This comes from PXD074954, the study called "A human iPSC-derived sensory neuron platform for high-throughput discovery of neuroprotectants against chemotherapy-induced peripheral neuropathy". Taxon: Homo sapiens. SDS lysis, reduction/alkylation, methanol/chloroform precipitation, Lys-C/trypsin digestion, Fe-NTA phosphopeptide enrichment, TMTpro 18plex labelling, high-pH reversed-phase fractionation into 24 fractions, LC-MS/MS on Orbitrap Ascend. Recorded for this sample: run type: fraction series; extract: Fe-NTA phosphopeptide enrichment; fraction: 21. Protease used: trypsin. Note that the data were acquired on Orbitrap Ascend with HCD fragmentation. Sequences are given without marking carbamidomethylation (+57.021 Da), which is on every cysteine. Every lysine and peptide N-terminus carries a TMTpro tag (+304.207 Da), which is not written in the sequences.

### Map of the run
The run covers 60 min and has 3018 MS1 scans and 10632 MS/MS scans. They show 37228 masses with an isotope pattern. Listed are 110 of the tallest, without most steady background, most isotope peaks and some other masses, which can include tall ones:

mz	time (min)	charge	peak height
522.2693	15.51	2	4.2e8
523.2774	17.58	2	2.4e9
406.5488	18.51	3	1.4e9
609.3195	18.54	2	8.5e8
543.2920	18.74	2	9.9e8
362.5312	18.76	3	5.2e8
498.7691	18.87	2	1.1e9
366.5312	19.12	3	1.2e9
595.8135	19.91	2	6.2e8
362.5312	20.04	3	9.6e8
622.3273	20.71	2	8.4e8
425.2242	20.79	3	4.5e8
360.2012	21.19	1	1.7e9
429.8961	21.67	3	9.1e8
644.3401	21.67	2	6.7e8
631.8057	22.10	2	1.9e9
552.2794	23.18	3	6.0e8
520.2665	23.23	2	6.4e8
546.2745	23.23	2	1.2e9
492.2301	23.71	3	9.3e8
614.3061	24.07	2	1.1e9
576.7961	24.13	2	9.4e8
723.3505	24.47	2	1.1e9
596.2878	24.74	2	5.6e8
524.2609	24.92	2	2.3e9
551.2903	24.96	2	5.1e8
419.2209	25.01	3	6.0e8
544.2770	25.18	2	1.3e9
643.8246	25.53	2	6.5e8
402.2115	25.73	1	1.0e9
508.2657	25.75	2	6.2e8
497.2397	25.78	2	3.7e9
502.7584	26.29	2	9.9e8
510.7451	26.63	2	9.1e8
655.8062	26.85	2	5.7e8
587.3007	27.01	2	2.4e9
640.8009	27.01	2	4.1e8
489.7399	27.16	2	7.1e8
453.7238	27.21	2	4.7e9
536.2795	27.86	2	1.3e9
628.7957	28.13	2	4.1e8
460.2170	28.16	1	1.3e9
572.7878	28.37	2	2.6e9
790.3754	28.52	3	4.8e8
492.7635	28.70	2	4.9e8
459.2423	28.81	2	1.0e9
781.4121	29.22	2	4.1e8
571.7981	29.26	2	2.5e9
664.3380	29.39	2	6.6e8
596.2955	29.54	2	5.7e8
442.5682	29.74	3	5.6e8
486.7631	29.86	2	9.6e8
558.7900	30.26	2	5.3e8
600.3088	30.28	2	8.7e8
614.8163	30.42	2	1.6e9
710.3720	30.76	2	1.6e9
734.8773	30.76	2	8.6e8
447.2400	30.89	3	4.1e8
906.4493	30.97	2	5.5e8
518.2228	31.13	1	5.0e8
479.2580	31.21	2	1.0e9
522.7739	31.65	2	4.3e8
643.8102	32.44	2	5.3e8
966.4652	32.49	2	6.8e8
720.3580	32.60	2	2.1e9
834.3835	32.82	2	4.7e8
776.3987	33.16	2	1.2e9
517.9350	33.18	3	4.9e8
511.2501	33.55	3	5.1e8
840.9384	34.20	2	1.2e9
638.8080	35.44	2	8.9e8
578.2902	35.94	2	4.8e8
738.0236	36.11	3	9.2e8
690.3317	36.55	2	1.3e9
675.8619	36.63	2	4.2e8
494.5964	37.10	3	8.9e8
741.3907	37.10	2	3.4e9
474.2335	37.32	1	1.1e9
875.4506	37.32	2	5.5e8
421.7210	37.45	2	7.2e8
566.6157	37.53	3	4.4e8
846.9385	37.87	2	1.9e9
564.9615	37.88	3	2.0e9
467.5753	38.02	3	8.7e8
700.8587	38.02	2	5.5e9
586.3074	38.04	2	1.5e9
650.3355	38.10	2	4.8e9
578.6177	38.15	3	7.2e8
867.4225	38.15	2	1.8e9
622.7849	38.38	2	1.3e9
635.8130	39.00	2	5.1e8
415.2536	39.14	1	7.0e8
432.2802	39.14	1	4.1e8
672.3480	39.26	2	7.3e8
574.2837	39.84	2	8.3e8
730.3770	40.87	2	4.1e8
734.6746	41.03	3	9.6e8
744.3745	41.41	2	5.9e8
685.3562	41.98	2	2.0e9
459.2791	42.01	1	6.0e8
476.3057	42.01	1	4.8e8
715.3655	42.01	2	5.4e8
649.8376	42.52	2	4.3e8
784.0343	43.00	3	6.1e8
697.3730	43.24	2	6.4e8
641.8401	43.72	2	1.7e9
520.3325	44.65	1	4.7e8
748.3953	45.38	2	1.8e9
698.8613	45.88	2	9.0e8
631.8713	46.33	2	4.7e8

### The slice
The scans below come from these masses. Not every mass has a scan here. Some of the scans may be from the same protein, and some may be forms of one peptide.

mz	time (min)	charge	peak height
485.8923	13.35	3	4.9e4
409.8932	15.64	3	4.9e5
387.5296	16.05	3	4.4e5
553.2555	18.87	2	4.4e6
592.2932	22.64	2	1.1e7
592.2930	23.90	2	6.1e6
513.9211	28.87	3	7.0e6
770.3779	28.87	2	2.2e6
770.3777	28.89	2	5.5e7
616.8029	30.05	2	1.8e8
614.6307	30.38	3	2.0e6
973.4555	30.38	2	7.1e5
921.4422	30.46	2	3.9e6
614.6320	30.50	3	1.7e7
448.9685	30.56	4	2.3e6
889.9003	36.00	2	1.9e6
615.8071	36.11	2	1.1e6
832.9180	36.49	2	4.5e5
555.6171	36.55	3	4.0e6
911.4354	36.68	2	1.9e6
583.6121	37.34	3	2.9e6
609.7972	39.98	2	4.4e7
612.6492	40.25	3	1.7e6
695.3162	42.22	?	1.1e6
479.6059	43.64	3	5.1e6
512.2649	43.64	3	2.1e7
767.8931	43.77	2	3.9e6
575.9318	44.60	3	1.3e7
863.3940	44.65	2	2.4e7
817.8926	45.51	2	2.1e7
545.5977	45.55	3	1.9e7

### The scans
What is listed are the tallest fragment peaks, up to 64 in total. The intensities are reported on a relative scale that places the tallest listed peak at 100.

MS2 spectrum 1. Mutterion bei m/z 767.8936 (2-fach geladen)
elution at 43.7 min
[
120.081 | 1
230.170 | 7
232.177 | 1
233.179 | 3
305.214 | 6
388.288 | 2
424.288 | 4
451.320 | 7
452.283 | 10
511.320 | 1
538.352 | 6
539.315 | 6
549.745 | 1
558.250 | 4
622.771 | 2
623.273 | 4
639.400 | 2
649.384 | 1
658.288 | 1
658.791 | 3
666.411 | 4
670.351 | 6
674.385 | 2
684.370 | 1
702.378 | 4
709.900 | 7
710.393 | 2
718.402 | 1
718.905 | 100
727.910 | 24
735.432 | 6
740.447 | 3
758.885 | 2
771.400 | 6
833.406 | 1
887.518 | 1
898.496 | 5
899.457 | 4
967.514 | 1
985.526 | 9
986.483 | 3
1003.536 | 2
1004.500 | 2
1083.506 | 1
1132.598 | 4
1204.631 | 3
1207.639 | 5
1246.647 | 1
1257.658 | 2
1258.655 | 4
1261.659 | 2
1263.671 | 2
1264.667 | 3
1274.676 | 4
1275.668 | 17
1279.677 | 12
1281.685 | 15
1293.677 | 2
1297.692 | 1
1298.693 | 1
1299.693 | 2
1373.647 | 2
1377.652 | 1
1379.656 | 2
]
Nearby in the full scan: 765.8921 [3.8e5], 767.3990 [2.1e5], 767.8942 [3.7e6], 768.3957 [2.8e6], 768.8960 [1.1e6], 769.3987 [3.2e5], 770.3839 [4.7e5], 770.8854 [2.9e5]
Interpreted peaks: 451.320 -> y1, 538.352 -> y2, 666.411 -> y3, 833.406 -> y4, 1083.506 -> y6, 452.283 -> b1, 539.315 -> b2, 702.378 -> b3, 649.384 -> y3-17, 735.432 -> y4-98, 898.496 -> y5-98, 985.526 -> y6-98, 684.370 -> b3-18, 771.400 -> b4-98, 899.457 -> b5-98, 986.483 -> b6-98, 424.288 -> a1, 511.320 -> a2, 674.385 -> a3, 718.905 -> p-98^2, 758.885 -> p-18^2, 120.081 -> F immonium, 305.214 -> cleaved tag
Proposed peptide: FSYS[Phospho]QSK, secure
From: Serine/arginine-rich splicing factor 12 (SRSF12, Q8WXF0)

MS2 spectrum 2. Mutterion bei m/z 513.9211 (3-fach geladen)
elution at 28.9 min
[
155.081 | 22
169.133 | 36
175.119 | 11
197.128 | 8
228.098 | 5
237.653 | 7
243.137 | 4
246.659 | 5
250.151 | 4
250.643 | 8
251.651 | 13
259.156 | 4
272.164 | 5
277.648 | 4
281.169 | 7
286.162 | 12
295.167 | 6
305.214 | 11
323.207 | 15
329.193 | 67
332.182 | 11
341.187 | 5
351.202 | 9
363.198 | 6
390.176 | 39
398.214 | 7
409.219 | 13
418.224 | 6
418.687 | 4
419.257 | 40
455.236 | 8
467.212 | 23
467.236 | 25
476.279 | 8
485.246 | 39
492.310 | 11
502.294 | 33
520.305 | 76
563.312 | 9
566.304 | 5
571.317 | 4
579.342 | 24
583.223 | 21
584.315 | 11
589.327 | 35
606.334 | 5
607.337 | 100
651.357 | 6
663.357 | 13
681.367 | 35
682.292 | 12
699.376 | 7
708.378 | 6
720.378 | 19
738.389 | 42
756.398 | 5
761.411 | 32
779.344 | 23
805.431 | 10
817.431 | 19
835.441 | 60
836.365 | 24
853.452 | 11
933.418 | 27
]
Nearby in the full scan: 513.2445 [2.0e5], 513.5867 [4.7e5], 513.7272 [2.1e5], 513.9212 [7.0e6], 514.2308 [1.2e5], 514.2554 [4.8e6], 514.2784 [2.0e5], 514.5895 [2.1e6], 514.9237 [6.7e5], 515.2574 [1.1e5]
Interpreted peaks: 175.119 -> y1, 329.193 -> y3, 583.223 -> y5, 682.292 -> y6, 779.344 -> y7, 390.176 -> y7^2, 836.365 -> y8, 418.687 -> y8^2, 933.418 -> y9, 467.212 -> y9^2, 419.257 -> b1, 520.305 -> b2, 607.337 -> b3, 761.411 -> b5, 398.214 -> y4-98, 485.246 -> y5-98, 584.315 -> y6-98, 681.367 -> y7-98, 341.187 -> y7-98^2, 738.389 -> y8-98, 835.441 -> y9-98, 418.224 -> y9-98^2, 502.294 -> b2-18, 589.327 -> b3-18, 492.310 -> a2, 579.342 -> a3, 155.081 -> PG internal, 169.133 -> PV-28 internal, 197.128 -> PV internal, 351.202 -> PGPV internal, 305.214 -> cleaved tag
Proposed peptide: NTSPGPVSS[Phospho]PGR, probable
From: Proline-rich protein 36 (PRR36, Q9H6K5)

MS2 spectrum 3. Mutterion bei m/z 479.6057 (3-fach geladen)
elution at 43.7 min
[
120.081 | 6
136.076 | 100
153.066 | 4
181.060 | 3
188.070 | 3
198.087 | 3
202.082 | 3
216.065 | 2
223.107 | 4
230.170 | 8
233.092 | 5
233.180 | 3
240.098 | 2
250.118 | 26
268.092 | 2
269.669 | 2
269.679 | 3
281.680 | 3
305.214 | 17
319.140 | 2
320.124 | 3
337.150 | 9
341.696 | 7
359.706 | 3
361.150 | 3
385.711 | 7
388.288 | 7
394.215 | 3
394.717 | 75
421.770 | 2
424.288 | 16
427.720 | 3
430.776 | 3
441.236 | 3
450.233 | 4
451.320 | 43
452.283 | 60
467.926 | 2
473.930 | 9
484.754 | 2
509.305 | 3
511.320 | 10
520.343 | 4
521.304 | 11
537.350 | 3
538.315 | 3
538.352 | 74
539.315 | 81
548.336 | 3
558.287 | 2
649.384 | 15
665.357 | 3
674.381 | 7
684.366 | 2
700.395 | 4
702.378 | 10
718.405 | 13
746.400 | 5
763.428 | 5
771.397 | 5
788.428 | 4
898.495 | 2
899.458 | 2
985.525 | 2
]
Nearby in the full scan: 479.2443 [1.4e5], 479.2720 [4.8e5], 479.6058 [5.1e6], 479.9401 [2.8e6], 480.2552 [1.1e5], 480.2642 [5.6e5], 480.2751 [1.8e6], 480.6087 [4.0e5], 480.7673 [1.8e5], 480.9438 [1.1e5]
Against scan 1, this peptide measures about 97.98 Da lighter. Recurring here: scan 1's b1, b2, b3, y1 and y2. Moved by the same mass: scan 1's y6 to 985.525.
Interpreted peaks: 451.320 -> y1, 538.352 -> y2, 269.679 -> y2^2, 898.495 -> y5, 985.525 -> y6, 452.283 -> b1, 539.315 -> b2, 702.378 -> b3, 771.397 -> b4, 899.458 -> b5, 520.343 -> y2-18, 649.384 -> y3-17, 718.405 -> y4-17, 359.706 -> y4-17^2, 441.236 -> y5-17^2, 484.754 -> y6-17^2, 521.304 -> b2-18, 684.366 -> b3-18, 424.288 -> a1, 511.320 -> a2, 674.381 -> a3, 473.930 -> p-17^3, 198.087 -> S[Dehydrated]Q internal, 233.092 -> YS[Dehydrated] internal, 320.124 -> SYS[Dehydrated] internal, 361.150 -> YS[Dehydrated]Q internal, 120.081 -> F immonium, 136.076 -> Y immonium, 305.214 -> cleaved tag
Proposed peptide: FSYS[Dehydrated]QSK, probable
From: Serine/arginine-rich splicing factor 12 (SRSF12, Q8WXF0)

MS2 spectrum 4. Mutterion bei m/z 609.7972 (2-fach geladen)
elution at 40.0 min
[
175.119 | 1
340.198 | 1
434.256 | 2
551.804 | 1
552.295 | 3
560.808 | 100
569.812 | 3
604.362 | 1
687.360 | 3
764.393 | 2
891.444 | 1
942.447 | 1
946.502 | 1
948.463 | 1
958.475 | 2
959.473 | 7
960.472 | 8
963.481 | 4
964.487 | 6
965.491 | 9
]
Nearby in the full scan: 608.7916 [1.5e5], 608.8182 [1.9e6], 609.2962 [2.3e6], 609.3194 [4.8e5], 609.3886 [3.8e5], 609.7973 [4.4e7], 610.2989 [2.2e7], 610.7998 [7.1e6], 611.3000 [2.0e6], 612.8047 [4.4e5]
Interpreted peaks: 175.119 -> y1, 434.256 -> b1, 604.362 -> b3, 764.393 -> b4, 687.360 -> y6-98, 946.502 -> b6-98, 560.808 -> p-98^2
Proposed peptide: ELGCLS[Phospho]R, secure
From: Sorting and assembly machinery component 50 homolog (SAMM50, Q9Y512)

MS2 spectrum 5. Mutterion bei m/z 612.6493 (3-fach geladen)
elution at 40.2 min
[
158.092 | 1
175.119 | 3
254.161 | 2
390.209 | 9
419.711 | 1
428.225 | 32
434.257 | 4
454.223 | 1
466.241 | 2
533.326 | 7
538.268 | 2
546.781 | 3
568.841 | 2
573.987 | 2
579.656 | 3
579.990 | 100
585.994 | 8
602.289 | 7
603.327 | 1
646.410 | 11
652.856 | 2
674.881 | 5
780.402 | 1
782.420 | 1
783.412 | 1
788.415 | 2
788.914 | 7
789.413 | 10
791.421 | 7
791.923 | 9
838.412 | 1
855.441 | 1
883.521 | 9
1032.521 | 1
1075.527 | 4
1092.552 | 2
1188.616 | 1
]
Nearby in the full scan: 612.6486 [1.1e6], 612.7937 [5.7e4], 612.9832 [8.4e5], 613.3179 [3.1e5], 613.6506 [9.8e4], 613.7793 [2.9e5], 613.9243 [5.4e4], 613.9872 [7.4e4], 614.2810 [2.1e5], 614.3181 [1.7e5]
Interpreted peaks: 175.119 -> y1, 390.209 -> y3, 602.289 -> y5, 855.441 -> y7, 428.225 -> y7^2, 434.257 -> b1, 533.326 -> b2, 646.410 -> b3, 158.092 -> y1-17, 838.412 -> y7-17, 419.711 -> y7-17^2, 1092.552 -> y10-98, 546.781 -> y10-98^2, 603.327 -> y11-98^2, 652.856 -> y12-98^2, 883.521 -> b6-98, 568.841 -> b8-98^2, 674.881 -> b10-98^2, 782.420 -> b12-98^2, 579.990 -> p-98^3, 254.161 -> PR internal, 466.241 -> PRPD internal
Proposed peptide: EVLPAS[Phospho]PRPDQSR, secure
From: Ankyrin repeat domain-containing protein 11 (ANKRD11, Q6UB99)

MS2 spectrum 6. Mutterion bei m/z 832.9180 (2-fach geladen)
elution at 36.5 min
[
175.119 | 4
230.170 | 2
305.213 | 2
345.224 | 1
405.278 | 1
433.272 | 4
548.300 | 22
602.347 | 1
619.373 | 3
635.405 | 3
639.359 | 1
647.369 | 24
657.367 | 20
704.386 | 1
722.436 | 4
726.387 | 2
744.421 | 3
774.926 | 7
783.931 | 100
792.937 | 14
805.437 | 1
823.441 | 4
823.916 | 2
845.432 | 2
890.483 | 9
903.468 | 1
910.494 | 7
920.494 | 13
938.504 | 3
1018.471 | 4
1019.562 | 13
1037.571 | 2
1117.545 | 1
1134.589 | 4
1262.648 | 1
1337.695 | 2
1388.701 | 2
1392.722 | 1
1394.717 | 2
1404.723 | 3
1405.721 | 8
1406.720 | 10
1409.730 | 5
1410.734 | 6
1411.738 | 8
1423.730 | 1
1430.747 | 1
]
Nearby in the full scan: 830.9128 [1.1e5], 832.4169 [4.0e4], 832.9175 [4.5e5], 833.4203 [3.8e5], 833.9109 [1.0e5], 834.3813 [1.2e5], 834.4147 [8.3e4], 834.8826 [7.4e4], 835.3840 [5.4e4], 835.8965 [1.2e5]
Interpreted peaks: 175.119 -> y1, 345.224 -> y3, 657.367 -> y6, 1018.471 -> y9, 1117.545 -> y10, 433.272 -> b1, 548.300 -> b2, 647.369 -> b3, 744.421 -> b4, 639.359 -> y6-18, 726.387 -> y7-98, 823.441 -> y8-98, 920.494 -> y9-98, 1019.562 -> y10-98, 1134.589 -> y11-98, 910.494 -> b6-98, 405.278 -> a1, 619.373 -> a3, 783.931 -> p-98^2, 823.916 -> p-18^2, 305.213 -> cleaved tag
Proposed peptide: QDVPPS[Phospho]PSQVAR, secure
From: Partitioning defective 3 homolog (PARD3, Q8TEW0)

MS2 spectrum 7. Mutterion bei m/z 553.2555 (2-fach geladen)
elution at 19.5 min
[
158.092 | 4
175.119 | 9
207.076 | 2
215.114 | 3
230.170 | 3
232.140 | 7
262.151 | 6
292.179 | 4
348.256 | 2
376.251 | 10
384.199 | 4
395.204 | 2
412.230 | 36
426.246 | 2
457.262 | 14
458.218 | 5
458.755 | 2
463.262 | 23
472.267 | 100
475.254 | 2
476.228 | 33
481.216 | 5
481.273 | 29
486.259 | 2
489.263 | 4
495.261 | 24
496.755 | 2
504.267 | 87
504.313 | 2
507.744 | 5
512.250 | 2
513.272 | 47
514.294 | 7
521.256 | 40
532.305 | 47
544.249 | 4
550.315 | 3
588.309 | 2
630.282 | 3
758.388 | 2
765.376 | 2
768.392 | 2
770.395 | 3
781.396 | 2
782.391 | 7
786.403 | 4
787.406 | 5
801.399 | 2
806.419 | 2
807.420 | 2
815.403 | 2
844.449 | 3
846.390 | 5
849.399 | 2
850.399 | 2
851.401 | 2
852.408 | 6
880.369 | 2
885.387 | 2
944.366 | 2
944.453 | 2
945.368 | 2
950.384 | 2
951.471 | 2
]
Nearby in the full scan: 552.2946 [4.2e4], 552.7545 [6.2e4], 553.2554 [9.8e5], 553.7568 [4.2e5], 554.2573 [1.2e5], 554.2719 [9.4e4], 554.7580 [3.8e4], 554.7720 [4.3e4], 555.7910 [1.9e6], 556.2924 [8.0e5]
Interpreted peaks: 175.119 -> y1, 232.140 -> y2, 476.228 -> y4, 376.251 -> b1, 630.282 -> b3, 158.092 -> y1-17, 215.114 -> y2-17, 412.230 -> y4-64, 458.218 -> y4-18, 532.305 -> b3-98, 348.256 -> a1, 504.267 -> p-98^2, 521.256 -> p-64^2, 544.249 -> p-18^2
Proposed peptide: ASS[Phospho]PM[Oxidation]GR, probable; else AS[Phospho]SPM[Oxidation]GR, outside chance
From: PDZ domain-containing protein 7 (PDZD7, Q9H5P4)

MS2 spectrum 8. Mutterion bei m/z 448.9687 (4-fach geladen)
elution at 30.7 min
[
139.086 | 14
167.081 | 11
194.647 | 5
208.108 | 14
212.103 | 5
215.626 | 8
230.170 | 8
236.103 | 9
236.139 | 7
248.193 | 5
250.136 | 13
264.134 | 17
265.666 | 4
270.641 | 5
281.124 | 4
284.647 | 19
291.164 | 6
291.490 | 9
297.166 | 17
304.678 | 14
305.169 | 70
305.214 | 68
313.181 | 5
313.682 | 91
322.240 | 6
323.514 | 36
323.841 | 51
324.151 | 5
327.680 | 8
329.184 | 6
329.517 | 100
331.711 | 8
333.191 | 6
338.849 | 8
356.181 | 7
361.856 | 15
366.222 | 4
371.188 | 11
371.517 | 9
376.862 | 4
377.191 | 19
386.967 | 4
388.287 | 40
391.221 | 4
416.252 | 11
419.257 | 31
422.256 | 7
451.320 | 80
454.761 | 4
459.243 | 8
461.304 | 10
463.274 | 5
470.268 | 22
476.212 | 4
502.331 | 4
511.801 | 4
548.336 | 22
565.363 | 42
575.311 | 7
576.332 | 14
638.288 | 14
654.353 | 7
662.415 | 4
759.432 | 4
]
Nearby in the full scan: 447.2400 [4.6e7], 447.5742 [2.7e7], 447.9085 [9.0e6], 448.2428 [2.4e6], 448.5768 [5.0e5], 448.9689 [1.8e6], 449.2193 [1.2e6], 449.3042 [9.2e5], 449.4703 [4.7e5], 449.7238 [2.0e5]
Interpreted peaks: 451.320 -> y1, 565.363 -> y2, 662.415 -> y3, 331.711 -> y3^2, 419.257 -> b1, 548.336 -> y2-17, 366.222 -> y4-98^2, 463.274 -> y6-98^2, 511.801 -> y7-98^2, 575.311 -> b3-98, 305.214 -> cleaved tag
Proposed peptide: NSS[Phospho]PPPS[Phospho]PNK, favoured; else NS[Phospho]SPPPS[Phospho]PNK, outside chance
From: Plasma membrane calcium-transporting ATPase 1 (ATP2B1, P20020)

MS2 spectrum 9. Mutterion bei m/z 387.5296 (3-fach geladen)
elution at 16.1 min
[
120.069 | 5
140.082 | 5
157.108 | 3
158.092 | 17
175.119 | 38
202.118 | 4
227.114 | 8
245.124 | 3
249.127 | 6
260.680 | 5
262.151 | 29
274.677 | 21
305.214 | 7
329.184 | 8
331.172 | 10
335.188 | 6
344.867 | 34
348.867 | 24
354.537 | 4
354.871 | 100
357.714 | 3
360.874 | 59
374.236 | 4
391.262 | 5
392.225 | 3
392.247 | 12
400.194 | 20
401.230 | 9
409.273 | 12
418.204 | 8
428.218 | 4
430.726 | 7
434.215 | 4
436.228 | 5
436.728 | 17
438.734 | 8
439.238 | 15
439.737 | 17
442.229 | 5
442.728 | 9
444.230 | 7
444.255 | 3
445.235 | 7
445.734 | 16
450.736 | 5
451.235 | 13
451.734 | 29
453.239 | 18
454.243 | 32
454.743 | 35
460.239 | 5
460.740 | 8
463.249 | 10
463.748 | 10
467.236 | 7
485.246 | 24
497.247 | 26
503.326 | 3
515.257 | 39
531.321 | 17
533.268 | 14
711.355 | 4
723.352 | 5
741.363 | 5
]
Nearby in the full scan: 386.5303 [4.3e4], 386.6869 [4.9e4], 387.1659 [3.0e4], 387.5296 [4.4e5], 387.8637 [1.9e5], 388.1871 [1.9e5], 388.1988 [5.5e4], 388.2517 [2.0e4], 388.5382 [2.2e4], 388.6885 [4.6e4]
Interpreted peaks: 175.119 -> y1, 262.151 -> y2, 392.247 -> b1, 274.677 -> b2^2, 157.108 -> y1-18, 158.092 -> y1-17, 245.124 -> y2-17, 331.172 -> y3-98, 428.218 -> y4-98, 515.257 -> y5-98, 531.321 -> b2-17, 357.714 -> b4-18^2, 401.230 -> b5-98^2, 354.871 -> p-98^3, 305.214 -> cleaved tag
Proposed peptide: SRSPS[Phospho]SR, uncertain; else SRS[Phospho]PSSR, uncertain
From: NK-tumor recognition protein (NKTR, P30414)

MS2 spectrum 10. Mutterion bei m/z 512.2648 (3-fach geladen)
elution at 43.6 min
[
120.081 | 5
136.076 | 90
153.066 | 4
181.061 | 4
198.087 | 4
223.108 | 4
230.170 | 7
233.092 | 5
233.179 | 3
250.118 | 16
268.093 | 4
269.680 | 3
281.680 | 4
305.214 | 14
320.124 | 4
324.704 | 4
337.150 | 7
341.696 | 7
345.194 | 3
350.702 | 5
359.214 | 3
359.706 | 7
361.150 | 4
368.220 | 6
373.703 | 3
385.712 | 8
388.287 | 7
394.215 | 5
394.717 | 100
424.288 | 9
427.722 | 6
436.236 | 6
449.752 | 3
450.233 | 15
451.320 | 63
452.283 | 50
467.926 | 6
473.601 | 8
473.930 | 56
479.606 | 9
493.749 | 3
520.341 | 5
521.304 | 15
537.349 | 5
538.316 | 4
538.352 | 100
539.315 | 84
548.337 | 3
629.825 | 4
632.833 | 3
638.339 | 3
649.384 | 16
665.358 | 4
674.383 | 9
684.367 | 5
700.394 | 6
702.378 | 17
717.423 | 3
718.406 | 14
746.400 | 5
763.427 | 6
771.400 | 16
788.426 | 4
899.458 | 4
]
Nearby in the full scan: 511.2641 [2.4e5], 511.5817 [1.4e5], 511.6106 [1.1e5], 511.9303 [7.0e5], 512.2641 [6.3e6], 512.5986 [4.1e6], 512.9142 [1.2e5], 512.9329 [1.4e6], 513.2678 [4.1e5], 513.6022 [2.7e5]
Same neutral mass as scan 1, at another charge and at about the same time. Shared peaks include scan 1's b1, b2, b3, y1 and y2.
Interpreted peaks: 451.320 -> y1, 538.352 -> y2, 269.680 -> y2^2, 452.283 -> b1, 539.315 -> b2, 702.378 -> b3, 520.341 -> y2-18, 649.384 -> y3-17, 324.704 -> y3-18^2, 368.220 -> y4-98^2, 449.752 -> y5-98^2, 521.304 -> b2-18, 684.367 -> b3-18, 771.400 -> b4-98, 899.458 -> b5-98, 424.288 -> a1, 674.383 -> a3, 479.606 -> p-98^3, 120.081 -> F immonium, 136.076 -> Y immonium, 305.214 -> cleaved tag
Proposed peptide: FSYS[Phospho]QSK, secure
From: Serine/arginine-rich splicing factor 12 (SRSF12, Q8WXF0)

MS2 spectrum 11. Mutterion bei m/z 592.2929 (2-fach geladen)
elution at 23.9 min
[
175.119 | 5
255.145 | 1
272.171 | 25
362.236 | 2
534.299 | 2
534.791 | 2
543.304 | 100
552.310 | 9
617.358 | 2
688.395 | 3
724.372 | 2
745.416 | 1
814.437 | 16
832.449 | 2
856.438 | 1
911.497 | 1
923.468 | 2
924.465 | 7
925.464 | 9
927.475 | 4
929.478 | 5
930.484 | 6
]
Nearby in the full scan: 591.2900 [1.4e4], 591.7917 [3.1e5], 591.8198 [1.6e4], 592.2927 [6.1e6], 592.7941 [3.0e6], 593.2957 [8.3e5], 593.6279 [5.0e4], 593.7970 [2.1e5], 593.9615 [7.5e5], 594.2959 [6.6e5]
Interpreted peaks: 175.119 -> y1, 272.171 -> y2, 362.236 -> b1, 745.416 -> b5, 255.145 -> y2-17, 724.372 -> y7-98, 814.437 -> b6-98, 911.497 -> b7-98, 543.304 -> p-98^2
Proposed peptide: GPQASS[Phospho]PR, secure
From: RNA exonuclease 1 homolog (REXO1, Q8N1G1)

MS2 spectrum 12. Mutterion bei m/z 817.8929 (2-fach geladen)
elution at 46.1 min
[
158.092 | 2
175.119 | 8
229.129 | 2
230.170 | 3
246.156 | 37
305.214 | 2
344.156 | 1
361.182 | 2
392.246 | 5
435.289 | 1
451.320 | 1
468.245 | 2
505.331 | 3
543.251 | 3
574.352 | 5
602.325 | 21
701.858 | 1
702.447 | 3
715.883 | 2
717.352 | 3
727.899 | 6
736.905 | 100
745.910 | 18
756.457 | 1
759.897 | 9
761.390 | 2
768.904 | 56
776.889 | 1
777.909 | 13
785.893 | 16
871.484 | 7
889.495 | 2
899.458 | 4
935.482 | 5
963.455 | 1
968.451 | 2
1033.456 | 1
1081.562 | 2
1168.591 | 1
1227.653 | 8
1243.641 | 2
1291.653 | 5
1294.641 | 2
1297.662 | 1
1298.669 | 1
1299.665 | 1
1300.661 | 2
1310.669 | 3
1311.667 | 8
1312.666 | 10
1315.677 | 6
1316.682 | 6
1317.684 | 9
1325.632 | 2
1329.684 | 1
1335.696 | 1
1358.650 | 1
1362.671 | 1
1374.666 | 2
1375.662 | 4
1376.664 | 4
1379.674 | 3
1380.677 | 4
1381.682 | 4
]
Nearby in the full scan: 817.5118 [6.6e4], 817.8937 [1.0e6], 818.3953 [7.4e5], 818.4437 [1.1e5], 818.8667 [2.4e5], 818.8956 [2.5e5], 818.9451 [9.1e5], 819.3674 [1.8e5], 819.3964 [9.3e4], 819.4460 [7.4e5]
Interpreted peaks: 175.119 -> y1, 246.156 -> y2, 361.182 -> y3, 602.325 -> y5, 717.352 -> y6, 963.455 -> y8, 392.246 -> b1, 505.331 -> b2, 1033.456 -> b6, 158.092 -> y1-17, 229.129 -> y2-17, 344.156 -> y3-17, 899.458 -> y8-64, 574.352 -> b3-98, 935.482 -> b6-98, 1291.653 -> b9-98, 1325.632 -> b9-64, 768.904 -> p-98^2, 785.893 -> p-64^2, 305.214 -> cleaved tag
Proposed peptide: SLS[Phospho]M[Oxidation]VDLQDAR, secure
From: Disabled homolog 2-interacting protein (DAB2IP, Q5VWQ8)

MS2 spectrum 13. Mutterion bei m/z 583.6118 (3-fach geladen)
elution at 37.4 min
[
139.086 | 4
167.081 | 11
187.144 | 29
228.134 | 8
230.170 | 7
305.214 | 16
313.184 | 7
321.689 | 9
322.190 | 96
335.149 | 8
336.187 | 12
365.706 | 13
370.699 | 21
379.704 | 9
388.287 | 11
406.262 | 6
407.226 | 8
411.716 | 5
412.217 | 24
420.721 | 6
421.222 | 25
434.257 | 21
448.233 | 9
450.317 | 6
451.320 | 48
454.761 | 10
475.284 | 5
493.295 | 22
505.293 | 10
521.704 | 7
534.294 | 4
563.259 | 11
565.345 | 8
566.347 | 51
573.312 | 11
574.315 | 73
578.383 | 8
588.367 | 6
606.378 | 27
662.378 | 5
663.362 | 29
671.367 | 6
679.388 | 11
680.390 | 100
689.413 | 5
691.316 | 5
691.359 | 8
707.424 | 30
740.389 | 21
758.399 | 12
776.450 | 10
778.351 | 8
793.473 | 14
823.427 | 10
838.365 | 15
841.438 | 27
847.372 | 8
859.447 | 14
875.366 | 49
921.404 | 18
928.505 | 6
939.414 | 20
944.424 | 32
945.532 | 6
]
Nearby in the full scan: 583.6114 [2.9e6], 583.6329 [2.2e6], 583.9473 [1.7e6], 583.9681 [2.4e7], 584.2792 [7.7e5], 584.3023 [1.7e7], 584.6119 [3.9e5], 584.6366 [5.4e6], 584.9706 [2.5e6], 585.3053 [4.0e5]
Interpreted peaks: 335.149 -> y2, 448.233 -> y3, 563.259 -> y4, 691.316 -> y5, 778.351 -> y6, 521.704 -> y8^2, 406.262 -> b1, 493.295 -> b2, 606.378 -> b3, 707.424 -> b4, 847.372 -> y7-98, 944.424 -> y8-98, 475.284 -> b2-18, 588.367 -> b3-18, 689.413 -> b4-18, 578.383 -> a3, 305.214 -> cleaved tag
Proposed peptide: TSITPS[Phospho]SQDICR, probable; else TSITPSS[Phospho]QDICR, outside chance
From: E3 ubiquitin-protein ligase MARCHF8 (MARCHF8, Q5T0T0)

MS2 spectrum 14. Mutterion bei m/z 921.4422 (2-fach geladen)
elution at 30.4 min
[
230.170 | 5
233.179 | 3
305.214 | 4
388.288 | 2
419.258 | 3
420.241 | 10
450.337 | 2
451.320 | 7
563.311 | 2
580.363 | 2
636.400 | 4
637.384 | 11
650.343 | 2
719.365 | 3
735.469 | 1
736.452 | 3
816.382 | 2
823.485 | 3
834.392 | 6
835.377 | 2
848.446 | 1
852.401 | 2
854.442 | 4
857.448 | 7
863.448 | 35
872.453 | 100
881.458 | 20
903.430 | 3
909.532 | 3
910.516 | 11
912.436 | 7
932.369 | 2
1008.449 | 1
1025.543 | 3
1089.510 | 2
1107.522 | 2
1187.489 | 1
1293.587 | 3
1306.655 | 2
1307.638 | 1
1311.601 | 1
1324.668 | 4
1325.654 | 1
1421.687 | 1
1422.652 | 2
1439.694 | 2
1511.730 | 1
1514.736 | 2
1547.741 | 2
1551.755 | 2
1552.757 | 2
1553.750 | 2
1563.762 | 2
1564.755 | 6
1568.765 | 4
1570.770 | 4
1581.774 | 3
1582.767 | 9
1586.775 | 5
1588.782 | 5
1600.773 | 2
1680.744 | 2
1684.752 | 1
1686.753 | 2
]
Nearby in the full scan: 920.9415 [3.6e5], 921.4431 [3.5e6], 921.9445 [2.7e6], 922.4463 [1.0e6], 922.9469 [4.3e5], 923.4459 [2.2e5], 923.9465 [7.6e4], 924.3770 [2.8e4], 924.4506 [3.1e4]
Interpreted peaks: 451.320 -> y1, 580.363 -> y2, 637.384 -> y3, 736.452 -> y4, 823.485 -> y5, 910.516 -> y6, 1025.543 -> y7, 419.258 -> b1, 563.311 -> b3, 650.343 -> b4, 932.369 -> b6, 1325.654 -> y11-98, 719.365 -> b5-98, 834.392 -> b6-98, 1008.449 -> b8-98, 1107.522 -> b9-98, 1187.489 -> b9-18, 1293.587 -> b11-98, 872.453 -> p-98^2, 912.436 -> p-18^2, 305.214 -> cleaved tag
Proposed peptide: NGSSS[Phospho]DSSVGEK, probable
From: Serine/threonine-protein kinase WNK1 (WNK1, Q9H4A3)

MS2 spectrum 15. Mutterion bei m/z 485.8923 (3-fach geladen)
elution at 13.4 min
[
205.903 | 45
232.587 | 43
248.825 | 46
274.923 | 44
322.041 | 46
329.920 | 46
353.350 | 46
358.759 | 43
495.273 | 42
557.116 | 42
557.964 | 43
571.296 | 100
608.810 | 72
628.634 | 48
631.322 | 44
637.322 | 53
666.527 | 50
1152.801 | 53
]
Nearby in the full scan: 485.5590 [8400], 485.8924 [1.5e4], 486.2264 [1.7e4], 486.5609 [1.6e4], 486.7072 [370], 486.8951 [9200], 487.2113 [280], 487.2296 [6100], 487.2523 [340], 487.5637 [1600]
Interpreted peaks: no assignments
Proposed peptide: unassigned

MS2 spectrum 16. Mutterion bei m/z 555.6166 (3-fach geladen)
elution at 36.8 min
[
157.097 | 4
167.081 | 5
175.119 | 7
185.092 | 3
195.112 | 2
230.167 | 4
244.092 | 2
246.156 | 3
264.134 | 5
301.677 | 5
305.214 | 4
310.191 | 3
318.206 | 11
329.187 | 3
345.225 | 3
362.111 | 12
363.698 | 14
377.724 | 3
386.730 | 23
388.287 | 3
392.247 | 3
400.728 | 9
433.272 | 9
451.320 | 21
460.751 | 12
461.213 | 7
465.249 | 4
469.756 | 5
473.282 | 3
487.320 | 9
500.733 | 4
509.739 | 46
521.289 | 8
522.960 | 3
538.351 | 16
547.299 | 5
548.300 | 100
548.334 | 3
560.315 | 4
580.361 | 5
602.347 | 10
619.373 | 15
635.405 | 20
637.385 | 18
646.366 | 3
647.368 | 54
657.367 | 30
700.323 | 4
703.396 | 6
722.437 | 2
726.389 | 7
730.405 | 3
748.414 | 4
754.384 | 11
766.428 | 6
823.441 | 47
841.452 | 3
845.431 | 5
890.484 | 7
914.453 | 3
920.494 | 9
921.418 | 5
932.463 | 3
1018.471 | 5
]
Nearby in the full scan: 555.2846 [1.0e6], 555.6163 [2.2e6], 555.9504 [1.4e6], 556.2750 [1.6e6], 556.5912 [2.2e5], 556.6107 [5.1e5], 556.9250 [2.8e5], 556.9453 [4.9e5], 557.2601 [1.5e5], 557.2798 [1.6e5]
Same neutral mass as scan 6, in a different charge state and at about the same time. The peaks in common include scan 6's b1, b2, b3, y1, y3, y6 and y9.
Interpreted peaks: 175.119 -> y1, 246.156 -> y2, 345.225 -> y3, 473.282 -> y4, 560.315 -> y5, 657.367 -> y6, 329.187 -> y6^2, 921.418 -> y8, 461.213 -> y8^2, 1018.471 -> y9, 509.739 -> y9^2, 433.272 -> b1, 548.300 -> b2, 647.368 -> b3, 726.389 -> y7-98, 363.698 -> y7-98^2, 823.441 -> y8-98, 920.494 -> y9-98, 460.751 -> y9-98^2, 500.733 -> y9-18^2, 619.373 -> a3, 522.960 -> p-98^3, 157.097 -> PS-28 internal, 167.081 -> PS-18 internal, 185.092 -> PS internal, 195.112 -> PP internal, 362.111 -> PPS[Phospho] internal, 305.214 -> cleaved tag
Proposed peptide: QDVPPS[Phospho]PSQVAR, secure
From: Partitioning defective 3 homolog (PARD3, Q8TEW0)

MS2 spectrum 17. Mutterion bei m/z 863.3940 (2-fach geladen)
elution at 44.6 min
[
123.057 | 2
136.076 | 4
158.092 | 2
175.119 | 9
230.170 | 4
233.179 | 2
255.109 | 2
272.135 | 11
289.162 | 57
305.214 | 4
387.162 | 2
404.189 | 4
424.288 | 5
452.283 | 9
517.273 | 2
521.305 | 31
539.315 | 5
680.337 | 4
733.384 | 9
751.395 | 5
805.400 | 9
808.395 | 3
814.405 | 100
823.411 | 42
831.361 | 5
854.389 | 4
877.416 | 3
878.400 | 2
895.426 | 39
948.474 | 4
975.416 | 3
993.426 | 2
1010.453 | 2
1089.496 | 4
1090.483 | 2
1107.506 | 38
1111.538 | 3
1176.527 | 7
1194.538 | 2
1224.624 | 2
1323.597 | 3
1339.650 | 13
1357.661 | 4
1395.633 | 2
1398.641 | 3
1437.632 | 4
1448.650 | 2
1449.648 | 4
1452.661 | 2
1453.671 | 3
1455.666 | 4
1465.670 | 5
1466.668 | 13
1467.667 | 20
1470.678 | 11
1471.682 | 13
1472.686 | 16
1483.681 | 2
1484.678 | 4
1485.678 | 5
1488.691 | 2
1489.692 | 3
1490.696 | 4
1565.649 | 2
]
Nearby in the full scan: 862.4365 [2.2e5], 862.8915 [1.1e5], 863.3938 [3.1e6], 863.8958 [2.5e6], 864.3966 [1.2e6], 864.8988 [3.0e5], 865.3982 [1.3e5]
Interpreted peaks: 175.119 -> y1, 289.162 -> y2, 404.189 -> y3, 517.273 -> y4, 680.337 -> y5, 808.395 -> y6, 895.426 -> y7, 1010.453 -> y8, 1107.506 -> y9, 452.283 -> b1, 831.361 -> b4, 1437.632 -> b9, 158.092 -> y1-17, 272.135 -> y2-17, 387.162 -> y3-17, 877.416 -> y7-18, 878.400 -> y7-17, 993.426 -> y8-17, 1089.496 -> y9-18, 1090.483 -> y9-17, 1176.527 -> y10-98, 521.305 -> b2-98, 733.384 -> b4-98, 948.474 -> b6-98, 1111.538 -> b7-98, 1224.624 -> b8-98, 1339.650 -> b9-98, 424.288 -> a1, 814.405 -> p-98^2, 854.389 -> p-18^2, 136.076 -> Y immonium, 305.214 -> cleaved tag
Proposed peptide: FS[Phospho]PDSQYIDNR, secure
From: Partitioning defective 3 homolog (PARD3, Q8TEW0)

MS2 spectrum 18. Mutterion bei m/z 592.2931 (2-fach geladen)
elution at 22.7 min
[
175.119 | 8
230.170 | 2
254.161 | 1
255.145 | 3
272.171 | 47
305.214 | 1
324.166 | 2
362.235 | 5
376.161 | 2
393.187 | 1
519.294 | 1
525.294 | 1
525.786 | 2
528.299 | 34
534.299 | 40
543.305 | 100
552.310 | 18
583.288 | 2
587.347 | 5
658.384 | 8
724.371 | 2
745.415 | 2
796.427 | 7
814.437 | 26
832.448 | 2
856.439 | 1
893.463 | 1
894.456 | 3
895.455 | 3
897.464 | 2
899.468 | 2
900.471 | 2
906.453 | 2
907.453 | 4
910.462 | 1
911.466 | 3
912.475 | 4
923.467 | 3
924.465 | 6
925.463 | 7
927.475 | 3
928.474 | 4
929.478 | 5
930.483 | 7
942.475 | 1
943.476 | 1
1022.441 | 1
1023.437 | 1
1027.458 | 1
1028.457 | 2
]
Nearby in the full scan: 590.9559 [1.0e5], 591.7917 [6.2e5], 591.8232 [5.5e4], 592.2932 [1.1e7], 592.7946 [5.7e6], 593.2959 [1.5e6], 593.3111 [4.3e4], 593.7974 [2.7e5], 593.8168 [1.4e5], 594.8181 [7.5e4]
The same precursor as scan 11. The peaks in common include that scan's b1, b5, y1 and y2.
Interpreted peaks: 175.119 -> y1, 272.171 -> y2, 362.235 -> b1, 587.347 -> b3, 658.384 -> b4, 745.415 -> b5, 254.161 -> y2-18, 255.145 -> y2-17, 724.371 -> y7-98, 814.437 -> b6-98, 543.305 -> p-98^2, 583.288 -> p-18^2, 305.214 -> cleaved tag
Proposed peptide: GPQASS[Phospho]PR, secure
From: RNA exonuclease 1 homolog (REXO1, Q8N1G1)

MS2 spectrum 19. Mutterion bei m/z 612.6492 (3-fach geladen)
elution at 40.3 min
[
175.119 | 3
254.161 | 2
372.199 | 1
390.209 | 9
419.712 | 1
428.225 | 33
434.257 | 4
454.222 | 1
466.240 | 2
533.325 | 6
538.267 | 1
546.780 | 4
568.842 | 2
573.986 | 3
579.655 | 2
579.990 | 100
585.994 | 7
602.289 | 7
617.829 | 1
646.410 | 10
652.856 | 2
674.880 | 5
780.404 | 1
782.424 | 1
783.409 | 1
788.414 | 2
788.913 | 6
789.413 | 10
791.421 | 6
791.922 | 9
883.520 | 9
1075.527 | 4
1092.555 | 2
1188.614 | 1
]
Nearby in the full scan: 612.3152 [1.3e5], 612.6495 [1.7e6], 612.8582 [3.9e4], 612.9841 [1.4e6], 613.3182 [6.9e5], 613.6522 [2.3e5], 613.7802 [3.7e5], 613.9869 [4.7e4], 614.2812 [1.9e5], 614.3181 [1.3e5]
Same precursor as scan 5 and at about the same time. Shared peaks include that scan's b1, b2, b3, y1, y3, y5 and y7^2.
Interpreted peaks: 175.119 -> y1, 390.209 -> y3, 602.289 -> y5, 428.225 -> y7^2, 434.257 -> b1, 533.325 -> b2, 646.410 -> b3, 617.829 -> b8^2, 372.199 -> y3-18, 419.712 -> y7-17^2, 1092.555 -> y10-98, 546.780 -> y10-98^2, 652.856 -> y12-98^2, 883.520 -> b6-98, 568.842 -> b8-98^2, 674.880 -> b10-98^2, 782.424 -> b12-98^2, 579.990 -> p-98^3, 254.161 -> PR internal, 466.240 -> PRPD internal
Proposed peptide: EVLPAS[Phospho]PRPDQSR, secure
From: Ankyrin repeat domain-containing protein 11 (ANKRD11, Q6UB99)

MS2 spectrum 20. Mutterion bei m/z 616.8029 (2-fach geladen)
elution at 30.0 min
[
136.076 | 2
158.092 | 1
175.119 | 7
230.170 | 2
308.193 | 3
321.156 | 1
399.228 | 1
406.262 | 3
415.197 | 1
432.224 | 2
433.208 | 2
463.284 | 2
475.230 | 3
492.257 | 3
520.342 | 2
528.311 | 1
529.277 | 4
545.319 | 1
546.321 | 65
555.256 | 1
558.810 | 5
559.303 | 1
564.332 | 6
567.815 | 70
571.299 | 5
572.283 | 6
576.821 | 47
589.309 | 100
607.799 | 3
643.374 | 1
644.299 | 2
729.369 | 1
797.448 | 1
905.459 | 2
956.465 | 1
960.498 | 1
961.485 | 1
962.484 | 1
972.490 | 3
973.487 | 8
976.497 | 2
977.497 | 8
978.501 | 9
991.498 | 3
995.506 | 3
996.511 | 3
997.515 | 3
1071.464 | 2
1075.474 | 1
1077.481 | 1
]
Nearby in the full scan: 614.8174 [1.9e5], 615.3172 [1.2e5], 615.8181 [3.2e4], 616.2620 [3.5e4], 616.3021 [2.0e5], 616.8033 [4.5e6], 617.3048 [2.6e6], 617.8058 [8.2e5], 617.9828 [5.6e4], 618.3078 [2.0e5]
Interpreted peaks: 175.119 -> y1, 492.257 -> y4, 589.309 -> y5, 406.262 -> b1, 463.284 -> b2, 644.299 -> b3, 158.092 -> y1-17, 321.156 -> y2-17, 475.230 -> y4-17, 572.283 -> y5-17, 729.369 -> y7-98, 546.321 -> b3-98, 643.374 -> b4-98, 797.448 -> b6-98, 567.815 -> p-98^2, 607.799 -> p-18^2, 415.197 -> PPGY internal, 136.076 -> Y immonium
Proposed peptide: TGT[Phospho]PPGYR, secure
From: Atrophin-1 (ATN1, P54259)

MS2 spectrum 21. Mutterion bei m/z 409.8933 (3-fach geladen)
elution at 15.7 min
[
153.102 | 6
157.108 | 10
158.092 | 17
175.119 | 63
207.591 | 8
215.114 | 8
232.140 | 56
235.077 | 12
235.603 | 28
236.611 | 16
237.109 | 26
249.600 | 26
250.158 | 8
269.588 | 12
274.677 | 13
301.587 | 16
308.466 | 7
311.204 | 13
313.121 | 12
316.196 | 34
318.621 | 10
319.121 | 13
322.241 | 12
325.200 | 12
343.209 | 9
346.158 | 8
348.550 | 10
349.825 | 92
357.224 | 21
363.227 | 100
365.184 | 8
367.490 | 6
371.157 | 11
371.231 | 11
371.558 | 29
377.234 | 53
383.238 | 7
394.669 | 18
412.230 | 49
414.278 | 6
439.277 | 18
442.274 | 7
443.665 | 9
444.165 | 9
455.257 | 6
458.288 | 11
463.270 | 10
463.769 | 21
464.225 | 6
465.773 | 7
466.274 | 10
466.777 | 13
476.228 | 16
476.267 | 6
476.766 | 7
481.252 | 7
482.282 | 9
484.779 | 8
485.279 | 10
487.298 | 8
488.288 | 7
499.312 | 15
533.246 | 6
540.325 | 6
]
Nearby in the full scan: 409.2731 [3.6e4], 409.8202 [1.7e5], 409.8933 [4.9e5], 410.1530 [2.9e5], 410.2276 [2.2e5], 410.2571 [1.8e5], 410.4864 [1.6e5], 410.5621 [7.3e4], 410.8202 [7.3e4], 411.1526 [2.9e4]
Interpreted peaks: 175.119 -> y1, 343.209 -> y3, 499.312 -> y4, 250.158 -> y4^2, 274.677 -> b2^2, 365.184 -> b3^2, 157.108 -> y1-18, 158.092 -> y1-17, 325.200 -> y3-18, 482.282 -> y4-17, 316.196 -> b3-98^2, 377.234 -> p-98^3
Proposed peptide: SRT[Phospho]RPAR, uncertain; else S[Phospho]RTRPAR, outside chance
From: Disabled homolog 2-interacting protein (DAB2IP, Q5VWQ8), if the peptide is right

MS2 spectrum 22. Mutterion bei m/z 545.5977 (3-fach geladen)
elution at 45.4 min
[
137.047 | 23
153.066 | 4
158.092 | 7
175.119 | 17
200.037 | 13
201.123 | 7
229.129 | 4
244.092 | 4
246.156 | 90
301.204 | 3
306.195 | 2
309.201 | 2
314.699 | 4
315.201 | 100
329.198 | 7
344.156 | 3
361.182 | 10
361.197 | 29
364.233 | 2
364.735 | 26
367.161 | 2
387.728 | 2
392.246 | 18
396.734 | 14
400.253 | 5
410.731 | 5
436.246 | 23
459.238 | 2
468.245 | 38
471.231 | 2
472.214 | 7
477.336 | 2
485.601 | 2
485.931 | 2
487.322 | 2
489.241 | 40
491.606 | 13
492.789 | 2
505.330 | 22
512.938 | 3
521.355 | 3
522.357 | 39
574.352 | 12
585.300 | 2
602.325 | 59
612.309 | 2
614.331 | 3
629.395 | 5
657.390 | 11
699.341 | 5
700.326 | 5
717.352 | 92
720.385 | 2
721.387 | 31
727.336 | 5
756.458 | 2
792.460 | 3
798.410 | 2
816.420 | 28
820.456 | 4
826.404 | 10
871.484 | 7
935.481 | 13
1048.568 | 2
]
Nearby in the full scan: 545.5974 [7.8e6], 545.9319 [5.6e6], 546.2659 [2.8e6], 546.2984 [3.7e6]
The same neutral mass as scan 12, at another charge. The peaks in common include scan 12's b1, b2, y1, y2, y3, y5 and y6.
Interpreted peaks: 175.119 -> y1, 246.156 -> y2, 361.182 -> y3, 489.241 -> y4, 602.325 -> y5, 717.352 -> y6, 816.420 -> y7, 392.246 -> b1, 505.330 -> b2, 158.092 -> y1-17, 229.129 -> y2-17, 344.156 -> y3-17, 471.231 -> y4-18, 472.214 -> y4-17, 585.300 -> y5-17, 699.341 -> y6-18, 700.326 -> y6-17, 798.410 -> y7-18, 487.322 -> b2-18, 574.352 -> b3-98, 721.387 -> b4-98, 820.456 -> b5-98, 935.481 -> b6-98, 1048.568 -> b7-98, 477.336 -> a2, 512.938 -> p-98^3, 244.092 -> QD internal
Proposed peptide: SLS[Phospho]M[Oxidation]VDLQDAR, secure
From: Disabled homolog 2-interacting protein (DAB2IP, Q5VWQ8)

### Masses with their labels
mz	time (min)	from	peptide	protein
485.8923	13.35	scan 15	no label	-
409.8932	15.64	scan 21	SRT[Phospho]RPAR (only a guess)	DAB2IP, if the peptide is right
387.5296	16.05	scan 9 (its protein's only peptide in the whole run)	SRSPS[Phospho]SR (site uncertain)	NKTR (rests on one peptide)
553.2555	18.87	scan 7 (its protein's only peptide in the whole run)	ASS[Phospho]PM[Oxidation]GR (site uncertain)	PDZD7 (rests on one peptide)
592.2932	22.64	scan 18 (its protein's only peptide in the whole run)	GPQASS[Phospho]PR	REXO1 (rests on one peptide)
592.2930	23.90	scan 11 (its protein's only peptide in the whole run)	GPQASS[Phospho]PR	REXO1 (rests on one peptide)
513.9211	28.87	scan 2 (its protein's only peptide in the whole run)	NTSPGPVSS[Phospho]PGR	PRR36 (rests on one peptide)
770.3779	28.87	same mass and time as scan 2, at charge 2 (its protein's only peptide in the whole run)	NTSPGPVSS[Phospho]PGR	PRR36 (rests on one peptide)
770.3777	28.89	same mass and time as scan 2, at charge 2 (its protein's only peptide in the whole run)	NTSPGPVSS[Phospho]PGR	PRR36 (rests on one peptide)
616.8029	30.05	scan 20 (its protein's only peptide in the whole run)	TGT[Phospho]PPGYR	ATN1 (rests on one peptide)
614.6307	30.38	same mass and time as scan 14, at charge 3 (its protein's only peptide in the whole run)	NGSSS[Phospho]DSSVGEK	WNK1 (rests on one peptide)
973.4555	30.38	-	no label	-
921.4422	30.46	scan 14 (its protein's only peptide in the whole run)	NGSSS[Phospho]DSSVGEK	WNK1 (rests on one peptide)
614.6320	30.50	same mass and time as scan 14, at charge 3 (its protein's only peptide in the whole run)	NGSSS[Phospho]DSSVGEK	WNK1 (rests on one peptide)
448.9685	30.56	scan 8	NSS[Phospho]PPPS[Phospho]PNK (site uncertain)	ATP2B1
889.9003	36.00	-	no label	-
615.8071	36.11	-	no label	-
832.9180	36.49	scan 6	QDVPPS[Phospho]PSQVAR	PARD3
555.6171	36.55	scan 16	QDVPPS[Phospho]PSQVAR	PARD3
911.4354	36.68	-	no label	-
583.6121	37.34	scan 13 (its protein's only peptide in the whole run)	TSITPS[Phospho]SQDICR (site uncertain)	MARCHF8 (rests on one peptide)
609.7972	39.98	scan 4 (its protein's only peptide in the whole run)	ELGCLS[Phospho]R	SAMM50 (rests on one peptide)
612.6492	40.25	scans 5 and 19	EVLPAS[Phospho]PRPDQSR	ANKRD11
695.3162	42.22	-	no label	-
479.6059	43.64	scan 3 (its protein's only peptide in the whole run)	FSYS[Dehydrated]QSK	SRSF12 (rests on one peptide)
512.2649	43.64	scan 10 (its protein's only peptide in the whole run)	FSYS[Phospho]QSK	SRSF12 (rests on one peptide)
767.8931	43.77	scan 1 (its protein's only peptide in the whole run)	FSYS[Phospho]QSK	SRSF12 (rests on one peptide)
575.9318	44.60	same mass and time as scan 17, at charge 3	FS[Phospho]PDSQYIDNR	PARD3
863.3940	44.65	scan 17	FS[Phospho]PDSQYIDNR	PARD3
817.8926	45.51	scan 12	SLS[Phospho]M[Oxidation]VDLQDAR	DAB2IP
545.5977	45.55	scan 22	SLS[Phospho]M[Oxidation]VDLQDAR	DAB2IP

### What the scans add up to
- Scans 6, 16 and 17: 2 peptides of Partitioning defective 3 homolog (PARD3, Q8TEW0). These scans cover residues 382-392 and 1330-1341 of its 1356 residues.